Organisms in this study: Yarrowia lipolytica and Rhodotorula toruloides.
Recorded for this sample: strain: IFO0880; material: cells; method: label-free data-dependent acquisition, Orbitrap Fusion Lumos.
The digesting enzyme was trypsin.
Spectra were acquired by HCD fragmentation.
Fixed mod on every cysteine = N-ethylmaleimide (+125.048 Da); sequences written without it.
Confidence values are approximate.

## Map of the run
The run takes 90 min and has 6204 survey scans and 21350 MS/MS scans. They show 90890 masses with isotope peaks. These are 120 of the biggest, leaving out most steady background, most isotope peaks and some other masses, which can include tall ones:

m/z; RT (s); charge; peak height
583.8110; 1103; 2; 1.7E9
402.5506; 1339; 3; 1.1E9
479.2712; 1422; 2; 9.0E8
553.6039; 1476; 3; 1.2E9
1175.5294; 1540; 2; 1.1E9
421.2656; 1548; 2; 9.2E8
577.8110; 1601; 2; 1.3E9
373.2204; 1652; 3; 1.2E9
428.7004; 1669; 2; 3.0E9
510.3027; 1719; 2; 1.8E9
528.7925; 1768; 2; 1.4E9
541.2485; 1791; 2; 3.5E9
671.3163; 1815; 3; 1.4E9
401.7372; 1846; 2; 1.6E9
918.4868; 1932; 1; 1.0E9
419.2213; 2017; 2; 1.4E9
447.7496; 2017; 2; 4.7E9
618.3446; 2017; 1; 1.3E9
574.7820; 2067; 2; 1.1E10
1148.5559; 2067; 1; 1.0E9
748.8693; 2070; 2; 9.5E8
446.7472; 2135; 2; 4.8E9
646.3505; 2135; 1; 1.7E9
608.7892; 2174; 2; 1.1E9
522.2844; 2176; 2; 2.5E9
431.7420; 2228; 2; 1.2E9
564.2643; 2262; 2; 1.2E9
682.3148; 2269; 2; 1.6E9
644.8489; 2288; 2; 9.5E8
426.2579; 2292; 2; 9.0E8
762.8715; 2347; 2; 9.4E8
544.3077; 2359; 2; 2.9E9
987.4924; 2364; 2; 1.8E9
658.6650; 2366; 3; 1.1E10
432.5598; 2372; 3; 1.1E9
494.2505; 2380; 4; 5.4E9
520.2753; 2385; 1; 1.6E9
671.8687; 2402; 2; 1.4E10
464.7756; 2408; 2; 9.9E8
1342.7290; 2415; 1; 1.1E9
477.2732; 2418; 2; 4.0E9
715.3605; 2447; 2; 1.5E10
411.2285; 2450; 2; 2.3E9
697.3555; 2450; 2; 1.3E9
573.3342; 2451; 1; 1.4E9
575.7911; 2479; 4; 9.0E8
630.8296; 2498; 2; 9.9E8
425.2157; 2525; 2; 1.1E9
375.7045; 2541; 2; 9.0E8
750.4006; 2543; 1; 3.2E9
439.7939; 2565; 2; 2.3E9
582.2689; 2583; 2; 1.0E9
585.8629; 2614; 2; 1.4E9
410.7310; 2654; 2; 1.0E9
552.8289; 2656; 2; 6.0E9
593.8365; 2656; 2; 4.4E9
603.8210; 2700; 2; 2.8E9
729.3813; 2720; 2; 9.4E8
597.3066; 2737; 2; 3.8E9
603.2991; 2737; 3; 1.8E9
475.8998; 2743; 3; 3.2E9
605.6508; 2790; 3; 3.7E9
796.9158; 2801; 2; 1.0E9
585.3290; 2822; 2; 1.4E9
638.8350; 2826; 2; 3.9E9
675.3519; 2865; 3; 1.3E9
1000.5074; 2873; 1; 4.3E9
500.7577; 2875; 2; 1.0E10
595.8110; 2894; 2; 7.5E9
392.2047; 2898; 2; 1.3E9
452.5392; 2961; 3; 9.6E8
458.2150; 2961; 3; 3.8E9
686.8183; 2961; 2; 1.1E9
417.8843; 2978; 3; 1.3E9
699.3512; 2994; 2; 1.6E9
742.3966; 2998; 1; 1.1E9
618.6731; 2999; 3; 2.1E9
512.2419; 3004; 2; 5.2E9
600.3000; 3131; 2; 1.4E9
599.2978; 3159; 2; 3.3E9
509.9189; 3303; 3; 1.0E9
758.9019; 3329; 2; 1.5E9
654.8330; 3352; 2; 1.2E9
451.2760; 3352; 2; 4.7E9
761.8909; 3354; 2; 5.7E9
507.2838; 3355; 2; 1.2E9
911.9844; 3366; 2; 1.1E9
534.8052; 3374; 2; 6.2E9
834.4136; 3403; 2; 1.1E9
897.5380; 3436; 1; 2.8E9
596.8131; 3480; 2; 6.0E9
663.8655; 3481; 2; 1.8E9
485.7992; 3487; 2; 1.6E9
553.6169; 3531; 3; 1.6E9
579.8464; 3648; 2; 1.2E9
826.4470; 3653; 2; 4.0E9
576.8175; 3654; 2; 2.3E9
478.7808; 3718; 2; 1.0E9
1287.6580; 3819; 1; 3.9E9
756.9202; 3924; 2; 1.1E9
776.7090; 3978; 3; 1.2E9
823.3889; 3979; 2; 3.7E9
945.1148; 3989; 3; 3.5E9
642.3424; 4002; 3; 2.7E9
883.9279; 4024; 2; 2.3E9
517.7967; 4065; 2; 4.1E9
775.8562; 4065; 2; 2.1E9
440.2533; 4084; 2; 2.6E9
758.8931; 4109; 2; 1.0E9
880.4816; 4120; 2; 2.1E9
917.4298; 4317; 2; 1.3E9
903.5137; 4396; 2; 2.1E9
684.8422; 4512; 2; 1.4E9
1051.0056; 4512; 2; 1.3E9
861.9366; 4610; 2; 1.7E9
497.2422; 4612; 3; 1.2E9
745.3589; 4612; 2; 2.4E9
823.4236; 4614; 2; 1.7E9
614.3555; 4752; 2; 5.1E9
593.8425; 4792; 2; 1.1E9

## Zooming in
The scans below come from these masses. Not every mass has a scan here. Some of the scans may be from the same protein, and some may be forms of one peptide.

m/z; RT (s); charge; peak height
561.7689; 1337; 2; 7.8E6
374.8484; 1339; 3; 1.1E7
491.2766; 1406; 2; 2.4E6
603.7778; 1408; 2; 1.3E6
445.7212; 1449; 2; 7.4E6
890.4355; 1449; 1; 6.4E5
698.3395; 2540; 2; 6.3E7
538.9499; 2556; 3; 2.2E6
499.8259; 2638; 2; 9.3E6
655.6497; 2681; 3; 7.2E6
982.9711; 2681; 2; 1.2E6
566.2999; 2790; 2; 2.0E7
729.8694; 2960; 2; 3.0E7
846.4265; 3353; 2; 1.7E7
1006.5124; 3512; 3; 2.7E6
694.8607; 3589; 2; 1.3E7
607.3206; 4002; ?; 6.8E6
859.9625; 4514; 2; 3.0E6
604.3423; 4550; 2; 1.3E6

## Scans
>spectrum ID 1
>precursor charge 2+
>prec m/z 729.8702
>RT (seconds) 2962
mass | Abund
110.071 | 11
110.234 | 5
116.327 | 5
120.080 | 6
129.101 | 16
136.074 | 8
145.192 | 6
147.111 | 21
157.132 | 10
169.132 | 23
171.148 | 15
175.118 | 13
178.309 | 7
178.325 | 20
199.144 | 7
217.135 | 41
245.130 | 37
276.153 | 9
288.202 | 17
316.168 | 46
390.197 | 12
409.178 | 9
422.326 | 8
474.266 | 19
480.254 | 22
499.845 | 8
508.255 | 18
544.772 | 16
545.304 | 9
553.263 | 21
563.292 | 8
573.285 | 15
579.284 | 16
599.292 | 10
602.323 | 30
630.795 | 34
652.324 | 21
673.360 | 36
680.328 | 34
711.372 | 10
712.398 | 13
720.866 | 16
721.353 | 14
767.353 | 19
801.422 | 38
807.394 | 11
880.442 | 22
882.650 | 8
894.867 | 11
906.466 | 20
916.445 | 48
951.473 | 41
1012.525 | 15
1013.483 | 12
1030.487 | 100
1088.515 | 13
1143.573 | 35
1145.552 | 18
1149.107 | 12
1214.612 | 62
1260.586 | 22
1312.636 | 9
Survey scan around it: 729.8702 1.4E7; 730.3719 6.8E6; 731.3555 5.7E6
Ions assigned: 1030.487: y10, 1214.612: y12, 916.445: y9, 316.168: b3, 217.135: a2, 801.422: y8, 245.130: b2, 673.360: y7, 1143.573: y11, 602.323: y6, 474.266: y4, 288.202: y2, 720.866: p-H2O++, 721.353: p-NH3++, 175.118: y1, 599.292: y12-NH3++, 545.304: y5
Top candidate: LMALNDQAGAGEIR (0.70) or LMAINDQAGAGEIR (0.25)
From: Proteophosphoglycan ppg4 (FGENESH: predicted gene_4.97, A0A0K3CD37)

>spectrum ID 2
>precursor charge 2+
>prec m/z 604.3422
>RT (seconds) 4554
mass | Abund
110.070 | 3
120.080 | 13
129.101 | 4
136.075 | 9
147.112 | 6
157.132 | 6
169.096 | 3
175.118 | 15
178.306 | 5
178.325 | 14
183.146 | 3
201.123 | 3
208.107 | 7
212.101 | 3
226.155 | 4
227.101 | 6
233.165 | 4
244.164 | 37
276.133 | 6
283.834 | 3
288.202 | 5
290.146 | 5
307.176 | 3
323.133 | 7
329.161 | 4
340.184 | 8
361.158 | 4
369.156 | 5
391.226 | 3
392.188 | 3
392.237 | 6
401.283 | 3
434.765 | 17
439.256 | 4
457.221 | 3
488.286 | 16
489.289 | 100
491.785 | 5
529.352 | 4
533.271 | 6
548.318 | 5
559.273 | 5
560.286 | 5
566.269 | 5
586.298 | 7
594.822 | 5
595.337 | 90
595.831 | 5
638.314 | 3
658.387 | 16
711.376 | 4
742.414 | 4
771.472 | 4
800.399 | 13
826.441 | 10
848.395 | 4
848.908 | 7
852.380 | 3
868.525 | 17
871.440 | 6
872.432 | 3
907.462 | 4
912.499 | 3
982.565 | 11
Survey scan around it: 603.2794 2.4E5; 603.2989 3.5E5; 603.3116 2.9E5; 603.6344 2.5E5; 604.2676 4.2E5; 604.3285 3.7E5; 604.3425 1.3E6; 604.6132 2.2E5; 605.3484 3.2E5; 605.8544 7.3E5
Ions assigned: 595.337: p-H2O++, 434.765: y7++, 868.525: y7, 658.387: y5, 175.118: y1, 982.565: y8, 340.184: internal PLE, 208.107: b2-H2O, 323.133: b3-NH3, 533.271: b5-NH3, 595.831: p-NH3++, 288.202: y2, 491.785: y8++, 529.352: y4, 771.472: y6, 401.283: y3
Top candidate: QPNPLEQLLR (0.99)
From: Proteophosphoglycan ppg4 (FGENESH: predicted gene_4.97, A0A0K3CD37)

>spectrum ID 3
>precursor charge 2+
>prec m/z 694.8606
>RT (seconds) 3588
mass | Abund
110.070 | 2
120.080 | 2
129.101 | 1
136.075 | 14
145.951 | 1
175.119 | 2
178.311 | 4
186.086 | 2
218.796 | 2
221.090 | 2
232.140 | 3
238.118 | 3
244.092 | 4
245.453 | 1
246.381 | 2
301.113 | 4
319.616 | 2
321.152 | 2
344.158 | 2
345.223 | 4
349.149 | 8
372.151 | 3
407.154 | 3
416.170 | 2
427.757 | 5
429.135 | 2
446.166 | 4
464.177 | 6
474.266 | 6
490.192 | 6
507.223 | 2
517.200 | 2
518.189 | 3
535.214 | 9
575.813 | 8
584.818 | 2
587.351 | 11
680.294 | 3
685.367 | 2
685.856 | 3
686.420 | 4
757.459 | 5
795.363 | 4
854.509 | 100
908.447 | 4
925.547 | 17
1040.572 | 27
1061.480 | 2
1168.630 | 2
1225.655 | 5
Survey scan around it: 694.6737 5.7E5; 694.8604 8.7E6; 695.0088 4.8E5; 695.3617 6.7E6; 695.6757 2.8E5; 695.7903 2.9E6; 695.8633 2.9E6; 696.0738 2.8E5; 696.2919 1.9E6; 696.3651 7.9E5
Ions assigned: 854.509: y8, 1040.572: y10, 925.547: y9, 136.075: Imm-Y, 587.351: y5, 535.214: b5, 349.149: b3, 575.813: y11-H2O++, 464.177: b4, 474.266: y4, 757.459: y7, 1225.655: y12, 427.757: y8++, 686.420: y6, 301.113: internal GQD, 244.092: internal QD, 345.223: y3, 446.166: b4-H2O, 372.151: internal GQDA, 518.189: b5-NH3, 232.140: y2, 685.856: p-H2O++, 221.090: b2, 507.223: a5, 584.818: y11++, 1168.630: y11, 175.119: y1, 186.086: internal GQ, 517.200: b5-H2O, 321.152: a3
Top candidate: YGQDAPAVLELGR (0.99)
From: 2-(3-amino-3-carboxypropyl)histidine synthase subunit 2 (FGENESH: predicted gene_3.567, A0A0K3CCG8)

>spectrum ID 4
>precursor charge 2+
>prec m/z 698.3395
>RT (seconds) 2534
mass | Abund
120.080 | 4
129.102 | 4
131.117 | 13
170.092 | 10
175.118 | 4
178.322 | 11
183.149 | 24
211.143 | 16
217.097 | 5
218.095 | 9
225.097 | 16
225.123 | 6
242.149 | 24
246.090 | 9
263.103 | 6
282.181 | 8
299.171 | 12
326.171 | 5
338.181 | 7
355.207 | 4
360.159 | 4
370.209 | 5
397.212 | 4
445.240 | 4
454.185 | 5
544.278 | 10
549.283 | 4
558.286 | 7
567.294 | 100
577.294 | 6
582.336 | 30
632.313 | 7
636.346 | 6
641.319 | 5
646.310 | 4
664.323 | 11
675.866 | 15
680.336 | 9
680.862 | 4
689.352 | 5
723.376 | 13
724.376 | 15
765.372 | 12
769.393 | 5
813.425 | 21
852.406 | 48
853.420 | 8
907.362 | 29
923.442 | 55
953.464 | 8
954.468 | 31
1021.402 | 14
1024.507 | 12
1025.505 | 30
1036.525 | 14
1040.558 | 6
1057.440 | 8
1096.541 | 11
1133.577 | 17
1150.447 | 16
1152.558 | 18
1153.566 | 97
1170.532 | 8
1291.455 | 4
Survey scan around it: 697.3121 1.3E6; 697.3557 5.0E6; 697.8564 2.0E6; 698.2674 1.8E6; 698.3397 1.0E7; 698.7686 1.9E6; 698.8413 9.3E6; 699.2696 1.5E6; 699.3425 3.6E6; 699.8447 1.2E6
Ions assigned: 567.294: y11++, 923.442: y9, 852.406: y8, 1133.577: y11, 1036.525: y10, 765.372: y7, 664.323: y6, 544.278: b5, 282.181: internal PLA, 558.286: y11-H2O++, 263.103: b2, 577.294: y5, 326.171: internal DPL, 360.159: b3, 129.102: y1-H2O, 646.310: y6-H2O, 120.080: Imm-F
Top candidate: FDPLASTSTSQNK (0.99)
From: non-specific serine/threonine protein kinase (FGENESH: predicted gene_9.472, A0A0K3CLD7)
Probable co-eluting peptide: LQGAATESGASVFR, charge 2, m/z 697.36; its peaks: 175.118: y1, 242.149: b2, 299.171: b3, 370.209: b4, 636.346: y6, 723.376: y7, 953.464: y9, 1024.507: y10, 1152.558: y12

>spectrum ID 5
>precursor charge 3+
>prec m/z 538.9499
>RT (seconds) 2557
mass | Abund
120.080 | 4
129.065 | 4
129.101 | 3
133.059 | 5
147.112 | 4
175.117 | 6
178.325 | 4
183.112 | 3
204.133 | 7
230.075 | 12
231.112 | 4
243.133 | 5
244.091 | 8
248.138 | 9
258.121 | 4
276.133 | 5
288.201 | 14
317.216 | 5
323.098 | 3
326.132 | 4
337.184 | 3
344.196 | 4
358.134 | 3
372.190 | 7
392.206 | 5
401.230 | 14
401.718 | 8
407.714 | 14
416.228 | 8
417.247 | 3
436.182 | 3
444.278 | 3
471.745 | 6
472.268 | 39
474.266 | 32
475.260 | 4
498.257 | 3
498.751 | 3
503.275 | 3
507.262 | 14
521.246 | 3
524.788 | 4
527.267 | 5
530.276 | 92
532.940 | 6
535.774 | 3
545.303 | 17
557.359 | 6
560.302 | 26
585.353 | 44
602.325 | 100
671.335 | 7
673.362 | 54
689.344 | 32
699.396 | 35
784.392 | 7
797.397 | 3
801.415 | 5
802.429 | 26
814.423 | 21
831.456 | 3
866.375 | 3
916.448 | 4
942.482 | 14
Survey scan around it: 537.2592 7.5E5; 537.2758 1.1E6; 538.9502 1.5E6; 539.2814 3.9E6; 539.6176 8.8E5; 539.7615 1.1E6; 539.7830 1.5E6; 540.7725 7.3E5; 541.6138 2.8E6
Ions assigned: 602.325: y6, 673.362: y7, 585.353: b5, 472.268: b4, 699.396: b6, 474.266: y4, 814.423: b7, 545.303: y5, 401.230: b3, 407.714: b7++, 507.262: b9++, 942.482: b8, 288.201: y2, 230.075: internal ND, 244.091: internal DQ, 784.392: y8-NH3, 175.117: y1, 471.745: b8++, 557.359: a5, 801.415: y8, 243.133: internal EI, 392.206: y8-H2O++, 916.448: y9, 129.065: internal AG, 358.134: internal NDQ, 417.247: y3, 444.278: a4, 498.751: b9-NH3++, 797.397: b7-NH3, 535.774: b10++, 498.257: b9-H2O++, 337.184: y7++
Top candidate: RLMALNDQAGAGEIR (0.70) or RLMAINDQAGAGEIR (0.25)
From: Proteophosphoglycan ppg4 (FGENESH: predicted gene_4.97, A0A0K3CD37)

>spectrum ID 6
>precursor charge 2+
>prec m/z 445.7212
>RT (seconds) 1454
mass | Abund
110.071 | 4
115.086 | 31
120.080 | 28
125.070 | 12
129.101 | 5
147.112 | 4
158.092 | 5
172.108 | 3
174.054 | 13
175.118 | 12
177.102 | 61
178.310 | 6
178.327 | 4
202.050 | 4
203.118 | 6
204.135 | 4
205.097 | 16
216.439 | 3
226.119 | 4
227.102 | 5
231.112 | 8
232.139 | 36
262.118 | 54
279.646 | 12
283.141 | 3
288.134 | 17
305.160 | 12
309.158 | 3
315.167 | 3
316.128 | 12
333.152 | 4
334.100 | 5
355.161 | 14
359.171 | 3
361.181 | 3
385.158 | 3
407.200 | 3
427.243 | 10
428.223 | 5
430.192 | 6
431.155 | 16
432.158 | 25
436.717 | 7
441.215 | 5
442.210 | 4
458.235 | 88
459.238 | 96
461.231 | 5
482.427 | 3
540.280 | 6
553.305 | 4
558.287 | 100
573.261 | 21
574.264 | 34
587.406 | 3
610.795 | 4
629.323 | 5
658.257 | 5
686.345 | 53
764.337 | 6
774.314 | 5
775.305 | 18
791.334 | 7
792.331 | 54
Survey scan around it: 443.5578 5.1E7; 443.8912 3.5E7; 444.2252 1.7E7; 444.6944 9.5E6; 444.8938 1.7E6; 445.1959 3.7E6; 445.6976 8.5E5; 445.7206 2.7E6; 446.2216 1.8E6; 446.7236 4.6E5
Ions assigned: 558.287: y6, 177.102: a2, 262.118: b3, 686.345: y8, 120.080: Imm-F, 205.097: b2, 355.161: internal PGAE, 305.160: a4, 279.646: y6++, 436.717: p-H2O++, 540.280: y6-H2O, 129.101: y1-H2O, 629.323: y7, 461.231: y5, 204.135: y2, 147.112: y1, 333.152: b4, 226.119: internal GAP, 283.141: internal GAPG, 315.167: y7++
Top candidate: GFGAPGAEGK (0.99)
From: Phosphotransferase (FGENESH: predicted gene_2.69, A0A0K3C5R0)

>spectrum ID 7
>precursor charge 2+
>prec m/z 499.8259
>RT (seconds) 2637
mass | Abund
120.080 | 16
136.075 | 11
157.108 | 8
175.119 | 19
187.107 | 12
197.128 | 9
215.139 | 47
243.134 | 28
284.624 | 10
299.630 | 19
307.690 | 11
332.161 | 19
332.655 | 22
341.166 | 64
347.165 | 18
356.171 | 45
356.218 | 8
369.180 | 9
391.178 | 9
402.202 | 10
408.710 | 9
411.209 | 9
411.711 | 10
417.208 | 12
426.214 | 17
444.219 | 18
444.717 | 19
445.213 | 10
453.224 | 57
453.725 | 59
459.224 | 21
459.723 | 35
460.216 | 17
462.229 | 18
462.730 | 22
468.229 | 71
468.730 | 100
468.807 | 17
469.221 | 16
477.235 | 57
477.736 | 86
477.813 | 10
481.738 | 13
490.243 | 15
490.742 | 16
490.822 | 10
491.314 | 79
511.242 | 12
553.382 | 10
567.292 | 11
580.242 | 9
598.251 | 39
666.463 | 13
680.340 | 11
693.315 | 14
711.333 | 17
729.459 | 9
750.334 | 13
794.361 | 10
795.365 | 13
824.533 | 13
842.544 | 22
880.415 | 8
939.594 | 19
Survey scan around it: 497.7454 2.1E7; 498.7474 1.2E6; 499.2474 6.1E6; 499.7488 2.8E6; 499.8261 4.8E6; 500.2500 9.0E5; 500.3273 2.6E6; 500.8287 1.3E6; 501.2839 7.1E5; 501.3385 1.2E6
Ions assigned: 491.314: p-NH3++, 842.544: y8, 175.119: y1, 666.463: b6, 824.533: b8, 490.822: p-H2O++, 553.382: b5, 729.459: y7, 157.108: y1-H2O
Top candidate: RLAVLIGTR (0.80) or another sequence or form (0.20)
From: Phosphotransferase (FGENESH: predicted gene_2.69, A0A0K3C5R0), if the peptide is right

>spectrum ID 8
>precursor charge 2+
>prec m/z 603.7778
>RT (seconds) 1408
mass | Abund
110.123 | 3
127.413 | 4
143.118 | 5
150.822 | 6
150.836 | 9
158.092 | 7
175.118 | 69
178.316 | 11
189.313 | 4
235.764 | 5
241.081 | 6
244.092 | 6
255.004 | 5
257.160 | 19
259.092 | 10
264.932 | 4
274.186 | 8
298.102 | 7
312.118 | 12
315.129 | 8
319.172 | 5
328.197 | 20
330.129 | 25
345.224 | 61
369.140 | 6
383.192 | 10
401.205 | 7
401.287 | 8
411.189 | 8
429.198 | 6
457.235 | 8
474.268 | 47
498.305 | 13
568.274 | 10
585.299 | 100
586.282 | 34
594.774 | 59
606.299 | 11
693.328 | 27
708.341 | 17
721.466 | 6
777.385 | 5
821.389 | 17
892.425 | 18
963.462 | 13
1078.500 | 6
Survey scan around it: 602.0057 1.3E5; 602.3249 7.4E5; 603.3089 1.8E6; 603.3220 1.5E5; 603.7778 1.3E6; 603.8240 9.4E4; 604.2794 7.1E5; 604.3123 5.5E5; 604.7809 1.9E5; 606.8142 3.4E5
Ions assigned: 175.118: y1, 594.774: p-H2O++, 693.328: y6, 892.425: y8, 821.389: y7, 963.462: y9, 606.299: y5, 315.129: b3, 298.102: b3-NH3, 158.092: y1-NH3, 369.140: b4-NH3, 244.092: b2, 319.172: y3
Top candidate: QDAAQSTWGSR (0.99)
From: BY PROTMAP: gi|472585556|gb|EMS23107.1| GTP cyclohydrolase II [Rhodosporidium toruloides NP11] (FGENESH: predicted gene_14.48, A0A0K3CPL1)

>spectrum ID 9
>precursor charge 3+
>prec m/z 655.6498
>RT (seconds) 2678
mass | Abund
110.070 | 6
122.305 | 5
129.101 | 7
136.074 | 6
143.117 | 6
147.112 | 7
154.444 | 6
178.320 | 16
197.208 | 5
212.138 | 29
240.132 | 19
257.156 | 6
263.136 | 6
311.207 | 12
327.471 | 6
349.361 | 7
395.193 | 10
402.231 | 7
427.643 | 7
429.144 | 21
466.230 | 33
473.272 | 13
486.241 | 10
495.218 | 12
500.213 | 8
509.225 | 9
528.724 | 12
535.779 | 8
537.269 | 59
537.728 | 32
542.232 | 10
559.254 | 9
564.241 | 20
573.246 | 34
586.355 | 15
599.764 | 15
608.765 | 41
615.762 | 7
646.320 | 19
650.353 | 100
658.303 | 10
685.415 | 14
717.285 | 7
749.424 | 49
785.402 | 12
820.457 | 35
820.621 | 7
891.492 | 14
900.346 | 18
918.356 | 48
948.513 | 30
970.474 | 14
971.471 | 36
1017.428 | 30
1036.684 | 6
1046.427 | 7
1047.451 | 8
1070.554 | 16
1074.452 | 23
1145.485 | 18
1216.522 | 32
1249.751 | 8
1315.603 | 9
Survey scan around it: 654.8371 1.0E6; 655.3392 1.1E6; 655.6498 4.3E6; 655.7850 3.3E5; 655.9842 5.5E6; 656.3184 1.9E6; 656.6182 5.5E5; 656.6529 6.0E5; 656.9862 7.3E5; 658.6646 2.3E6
Ions assigned: 650.353: y6, 537.269: y5, 749.424: y7, 918.356: b9, 608.765: b13++, 820.457: y8, 573.246: b12++, 466.230: y4, 537.728: b11++, 1216.522: b13, 948.513: y10, 1017.428: b10, 1074.452: b11, 564.241: b12-H2O++, 900.346: b9-H2O, 1145.485: b12, 586.355: y6-CH4SO, 599.764: b13-H2O++, 891.492: y9, 473.272: y5-CH4SO, 528.724: b11-H2O++, 658.303: b14++, 395.193: y3, 509.225: b10++, 1315.603: b14, 500.213: b10-H2O++, 717.285: b6, 147.112: y1, 129.101: y1-H2O, 402.231: y4-CH4SO, 136.074: Imm-Y, 110.070: Imm-H
Top candidate: TYHAEDGSGVGAAVIAAM[Oxidation]TK (0.99)
From: Phosphotransferase (FGENESH: predicted gene_2.69, A0A0K3C5R0)

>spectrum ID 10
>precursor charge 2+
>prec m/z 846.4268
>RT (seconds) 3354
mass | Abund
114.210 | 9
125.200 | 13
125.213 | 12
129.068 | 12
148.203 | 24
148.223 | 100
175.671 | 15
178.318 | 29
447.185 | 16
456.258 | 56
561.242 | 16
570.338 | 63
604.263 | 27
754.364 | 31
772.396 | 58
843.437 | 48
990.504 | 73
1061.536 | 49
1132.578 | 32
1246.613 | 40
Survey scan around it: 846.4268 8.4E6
Ions assigned: 990.504: y10, 772.396: y8, 456.258: y4, 1061.536: y11, 843.437: y9, 1246.613: y13, 1132.578: y12, 754.364: y16++
Top candidate: LAGGFNAAFAGTSAPPSR (0.90)
From: non-specific serine/threonine protein kinase (FGENESH: predicted gene_9.472, A0A0K3CLD7)

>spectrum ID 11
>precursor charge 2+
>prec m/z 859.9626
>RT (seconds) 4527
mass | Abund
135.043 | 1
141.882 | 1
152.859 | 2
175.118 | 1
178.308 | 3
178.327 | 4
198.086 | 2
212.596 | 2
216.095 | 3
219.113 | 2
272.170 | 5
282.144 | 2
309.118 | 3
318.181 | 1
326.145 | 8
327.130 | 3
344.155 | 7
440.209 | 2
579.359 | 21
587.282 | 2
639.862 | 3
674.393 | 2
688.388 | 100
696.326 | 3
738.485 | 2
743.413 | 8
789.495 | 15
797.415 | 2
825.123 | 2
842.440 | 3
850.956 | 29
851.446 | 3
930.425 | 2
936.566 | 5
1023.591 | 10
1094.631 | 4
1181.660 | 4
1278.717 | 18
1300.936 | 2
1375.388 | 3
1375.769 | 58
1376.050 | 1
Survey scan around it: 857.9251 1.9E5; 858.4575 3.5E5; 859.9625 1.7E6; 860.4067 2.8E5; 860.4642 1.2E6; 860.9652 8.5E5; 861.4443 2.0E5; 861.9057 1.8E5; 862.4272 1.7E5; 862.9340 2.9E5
Ions assigned: 688.388: y13++, 1375.769: y13, 850.956: p-H2O++, 579.359: y5, 1278.717: y12, 789.495: y7, 1023.591: y9, 743.413: y14-H2O++, 326.145: b3-H2O, 344.155: b3, 272.170: y2, 936.566: y8, 1094.631: y10, 1181.660: y11, 851.446: p-NH3++, 639.862: y12++, 216.095: b2, 327.130: b3-NH3, 696.326: b7, 198.086: b2-H2O, 440.209: internal PPSAS, 282.144: internal PPS, 930.425: b9, 587.282: internal PPSASF, 175.118: y1
Top candidate: QSQPPSASFPLPPIPR (0.99)
From: Proteophosphoglycan ppg4 (FGENESH: predicted gene_4.97, A0A0K3CD37)

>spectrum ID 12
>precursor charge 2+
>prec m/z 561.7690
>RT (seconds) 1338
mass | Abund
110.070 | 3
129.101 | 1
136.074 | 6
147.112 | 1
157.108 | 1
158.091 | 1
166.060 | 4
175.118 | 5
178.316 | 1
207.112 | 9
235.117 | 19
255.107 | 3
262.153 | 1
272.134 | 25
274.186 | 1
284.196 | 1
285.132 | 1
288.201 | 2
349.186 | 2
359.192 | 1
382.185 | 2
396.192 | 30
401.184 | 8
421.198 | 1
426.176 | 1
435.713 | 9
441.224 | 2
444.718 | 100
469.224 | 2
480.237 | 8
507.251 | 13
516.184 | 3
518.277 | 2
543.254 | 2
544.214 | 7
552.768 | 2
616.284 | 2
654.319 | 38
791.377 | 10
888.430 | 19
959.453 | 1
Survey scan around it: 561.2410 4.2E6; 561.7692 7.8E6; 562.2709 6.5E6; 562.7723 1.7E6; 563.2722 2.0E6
Ions assigned: 444.718: y8++, 654.319: y6, 396.192: y7++, 888.430: y8, 235.117: internal PH, 507.251: y5, 791.377: y7, 435.713: y8-H2O++, 207.112: a2, 480.237: y9++, 136.074: Imm-Y, 175.118: y1, 110.070: Imm-H, 552.768: p-H2O++, 349.186: y3, 616.284: b5, 382.185: internal PHF, 158.091: y1-NH3, 157.108: y1-H2O, 285.132: internal HF, 262.153: y2
Top candidate: YAPHFASSSR (0.99)
From: Proteophosphoglycan ppg4 (FGENESH: predicted gene_4.97, A0A0K3CD37)

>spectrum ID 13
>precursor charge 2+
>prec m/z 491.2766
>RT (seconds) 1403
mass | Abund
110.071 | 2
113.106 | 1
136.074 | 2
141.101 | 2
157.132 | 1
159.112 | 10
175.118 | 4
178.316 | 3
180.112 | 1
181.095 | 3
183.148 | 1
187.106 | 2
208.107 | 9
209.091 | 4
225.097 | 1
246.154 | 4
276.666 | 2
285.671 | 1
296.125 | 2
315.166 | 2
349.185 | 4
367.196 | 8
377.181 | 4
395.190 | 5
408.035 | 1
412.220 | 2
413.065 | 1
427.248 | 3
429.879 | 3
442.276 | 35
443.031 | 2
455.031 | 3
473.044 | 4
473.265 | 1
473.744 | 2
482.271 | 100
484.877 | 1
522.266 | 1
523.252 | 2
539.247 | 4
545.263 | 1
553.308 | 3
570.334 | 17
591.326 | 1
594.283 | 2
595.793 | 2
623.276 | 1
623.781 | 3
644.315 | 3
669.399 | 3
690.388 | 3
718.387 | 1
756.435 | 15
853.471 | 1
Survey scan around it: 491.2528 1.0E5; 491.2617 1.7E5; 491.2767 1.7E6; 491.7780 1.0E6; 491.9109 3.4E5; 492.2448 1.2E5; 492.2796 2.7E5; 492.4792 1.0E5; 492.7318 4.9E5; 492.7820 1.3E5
Ions assigned: 482.271: p-H2O++, 442.276: y4, 570.334: y5, 756.435: y7, 159.112: internal SV-CO, 208.107: b2-H2O, 395.190: b4-NH3, 209.091: b2-NH3, 175.118: y1, 246.154: y2, 553.308: y5-NH3, 669.399: y6, 427.248: y8++, 315.166: internal SVQ, 412.220: b4, 523.252: b5-NH3, 296.125: b3-NH3, 187.106: internal SV, 522.266: b5-H2O, 718.387: b7-H2O, 285.671: y5++
Top candidate: QPSVQPVAR (0.95)
From: Proteophosphoglycan ppg4 (FGENESH: predicted gene_3.52, A0A0K3CB23)

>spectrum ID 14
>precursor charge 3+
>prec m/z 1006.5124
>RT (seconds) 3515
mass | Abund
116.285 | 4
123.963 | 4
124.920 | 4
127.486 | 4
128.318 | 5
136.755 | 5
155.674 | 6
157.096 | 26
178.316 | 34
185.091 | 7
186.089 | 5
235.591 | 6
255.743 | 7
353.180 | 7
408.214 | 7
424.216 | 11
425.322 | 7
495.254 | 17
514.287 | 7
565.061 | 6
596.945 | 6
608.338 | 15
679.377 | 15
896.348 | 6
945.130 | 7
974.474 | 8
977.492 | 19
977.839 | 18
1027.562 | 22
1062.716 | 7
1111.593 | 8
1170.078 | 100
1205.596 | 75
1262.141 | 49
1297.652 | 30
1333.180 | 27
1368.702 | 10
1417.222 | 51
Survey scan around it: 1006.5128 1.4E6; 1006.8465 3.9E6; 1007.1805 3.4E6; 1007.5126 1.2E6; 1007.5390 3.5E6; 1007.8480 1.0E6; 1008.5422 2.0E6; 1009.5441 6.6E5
Ions assigned: 1170.078: y23++, 1205.596: y24++, 1417.222: y29++, 1262.141: y25++, 1297.652: y26++, 1333.180: y27++, 157.096: a2, 1027.562: y10, 495.254: b6, 608.338: b7, 679.377: b8, 424.216: b5, 1368.702: y28++, 514.287: y10++, 185.091: b2, 353.180: b4
Top candidate: SPPAAAIAPAQSAVQGEDTIDGGLRSPTSPR (0.90)
From: Proteophosphoglycan ppg4 (FGENESH: predicted gene_4.97, A0A0K3CD37)

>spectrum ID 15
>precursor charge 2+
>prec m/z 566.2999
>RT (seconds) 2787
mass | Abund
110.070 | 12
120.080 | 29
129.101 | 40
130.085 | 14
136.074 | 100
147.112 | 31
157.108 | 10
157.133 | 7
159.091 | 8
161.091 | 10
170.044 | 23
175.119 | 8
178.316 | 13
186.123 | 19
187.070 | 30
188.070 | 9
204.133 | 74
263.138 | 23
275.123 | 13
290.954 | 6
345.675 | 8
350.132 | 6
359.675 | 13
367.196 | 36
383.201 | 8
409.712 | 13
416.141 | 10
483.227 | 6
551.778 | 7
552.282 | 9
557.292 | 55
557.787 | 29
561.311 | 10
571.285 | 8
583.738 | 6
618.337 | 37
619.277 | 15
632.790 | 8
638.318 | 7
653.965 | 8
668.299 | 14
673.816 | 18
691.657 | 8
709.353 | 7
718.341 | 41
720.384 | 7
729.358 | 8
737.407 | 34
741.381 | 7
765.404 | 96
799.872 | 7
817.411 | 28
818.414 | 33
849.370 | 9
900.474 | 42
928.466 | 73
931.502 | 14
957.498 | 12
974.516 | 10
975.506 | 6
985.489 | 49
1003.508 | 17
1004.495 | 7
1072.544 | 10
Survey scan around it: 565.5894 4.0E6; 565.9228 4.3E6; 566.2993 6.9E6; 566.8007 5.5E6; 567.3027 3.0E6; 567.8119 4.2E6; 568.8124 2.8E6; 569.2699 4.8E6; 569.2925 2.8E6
Ions assigned: 136.074: Imm-Y, 765.404: b7, 204.133: y2, 928.466: b8, 557.292: p-H2O++, 985.489: b9, 900.474: a8, 129.101: y1-H2O, 618.337: b6, 367.196: y3, 737.407: a7, 147.112: y1, 557.787: p-NH3++, 120.080: Imm-F, 186.123: y2-H2O, 130.085: y1-NH3, 957.498: y9-H2O, 561.311: b5, 571.285: y5, 383.201: b7++, 741.381: y7, 975.506: y9
Top candidate: RFSGLGFYGK (0.99)
From: non-specific serine/threonine protein kinase (FGENESH: predicted gene_9.472, A0A0K3CLD7)

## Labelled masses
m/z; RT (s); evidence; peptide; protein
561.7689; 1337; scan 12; YAPHFASSSR; Proteophosphoglycan ppg4 (A0A0K3CD37)
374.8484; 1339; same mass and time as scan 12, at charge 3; YAPHFASSSR; Proteophosphoglycan ppg4 (A0A0K3CD37)
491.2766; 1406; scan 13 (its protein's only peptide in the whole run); QPSVQPVAR; Proteophosphoglycan ppg4 (A0A0K3CB23) (rests on one peptide)
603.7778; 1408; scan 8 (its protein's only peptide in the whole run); QDAAQSTWGSR; BY PROTMAP: gi|472585556|gb|EMS23107.1| GTP cyclohydrolase II [Rhodosporidium toruloides NP11] (A0A0K3CPL1) (rests on one peptide)
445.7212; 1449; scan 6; GFGAPGAEGK; Phosphotransferase (A0A0K3C5R0)
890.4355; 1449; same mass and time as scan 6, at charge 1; GFGAPGAEGK; Phosphotransferase (A0A0K3C5R0)
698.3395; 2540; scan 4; FDPLASTSTSQNK; non-specific serine/threonine protein kinase (A0A0K3CLD7)
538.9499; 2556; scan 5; RLMALNDQAGAGEIR (I or L uncertain); Proteophosphoglycan ppg4 (A0A0K3CD37)
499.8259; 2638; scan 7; RLAVLIGTR (uncertain); Phosphotransferase (A0A0K3C5R0), if the peptide is right
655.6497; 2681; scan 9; TYHAEDGSGVGAAVIAAM[Oxidation]TK; Phosphotransferase (A0A0K3C5R0)
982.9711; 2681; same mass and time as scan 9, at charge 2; TYHAEDGSGVGAAVIAAM[Oxidation]TK; Phosphotransferase (A0A0K3C5R0)
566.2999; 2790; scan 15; RFSGLGFYGK; non-specific serine/threonine protein kinase (A0A0K3CLD7)
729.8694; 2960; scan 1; LMALNDQAGAGEIR (I or L uncertain); Proteophosphoglycan ppg4 (A0A0K3CD37)
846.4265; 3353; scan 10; LAGGFNAAFAGTSAPPSR; non-specific serine/threonine protein kinase (A0A0K3CLD7)
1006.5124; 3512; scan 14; SPPAAAIAPAQSAVQGEDTIDGGLRSPTSPR; Proteophosphoglycan ppg4 (A0A0K3CD37)
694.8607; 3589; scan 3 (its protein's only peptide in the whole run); YGQDAPAVLELGR; 2-(3-amino-3-carboxypropyl)histidine synthase subunit 2 (A0A0K3CCG8) (rests on one peptide)
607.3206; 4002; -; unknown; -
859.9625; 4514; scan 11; QSQPPSASFPLPPIPR; Proteophosphoglycan ppg4 (A0A0K3CD37)
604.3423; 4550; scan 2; QPNPLEQLLR; Proteophosphoglycan ppg4 (A0A0K3CD37)

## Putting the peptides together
- Scans 1, 2, 5, 11, 12 and 14: 6 peptides of Proteophosphoglycan ppg4 (FGENESH: predicted gene_4.97, A0A0K3CD37). These scans cover residues 48-57, 123-153, 1000-1009, 1215-1230 and 1352-1366 of its 1394 residues.
- Scans 4, 10 and 15: 3 peptides of non-specific serine/threonine protein kinase (FGENESH: predicted gene_9.472, A0A0K3CLD7). These scans cover residues 942-951, 953-970 and 1567-1579 of its 1627 residues.
- Scans 6 and 9: 2 peptides of Phosphotransferase (FGENESH: predicted gene_2.69, A0A0K3C5R0). These scans cover residues 218-227 and 495-514 of its 525 residues. Scan 7 may belong here too.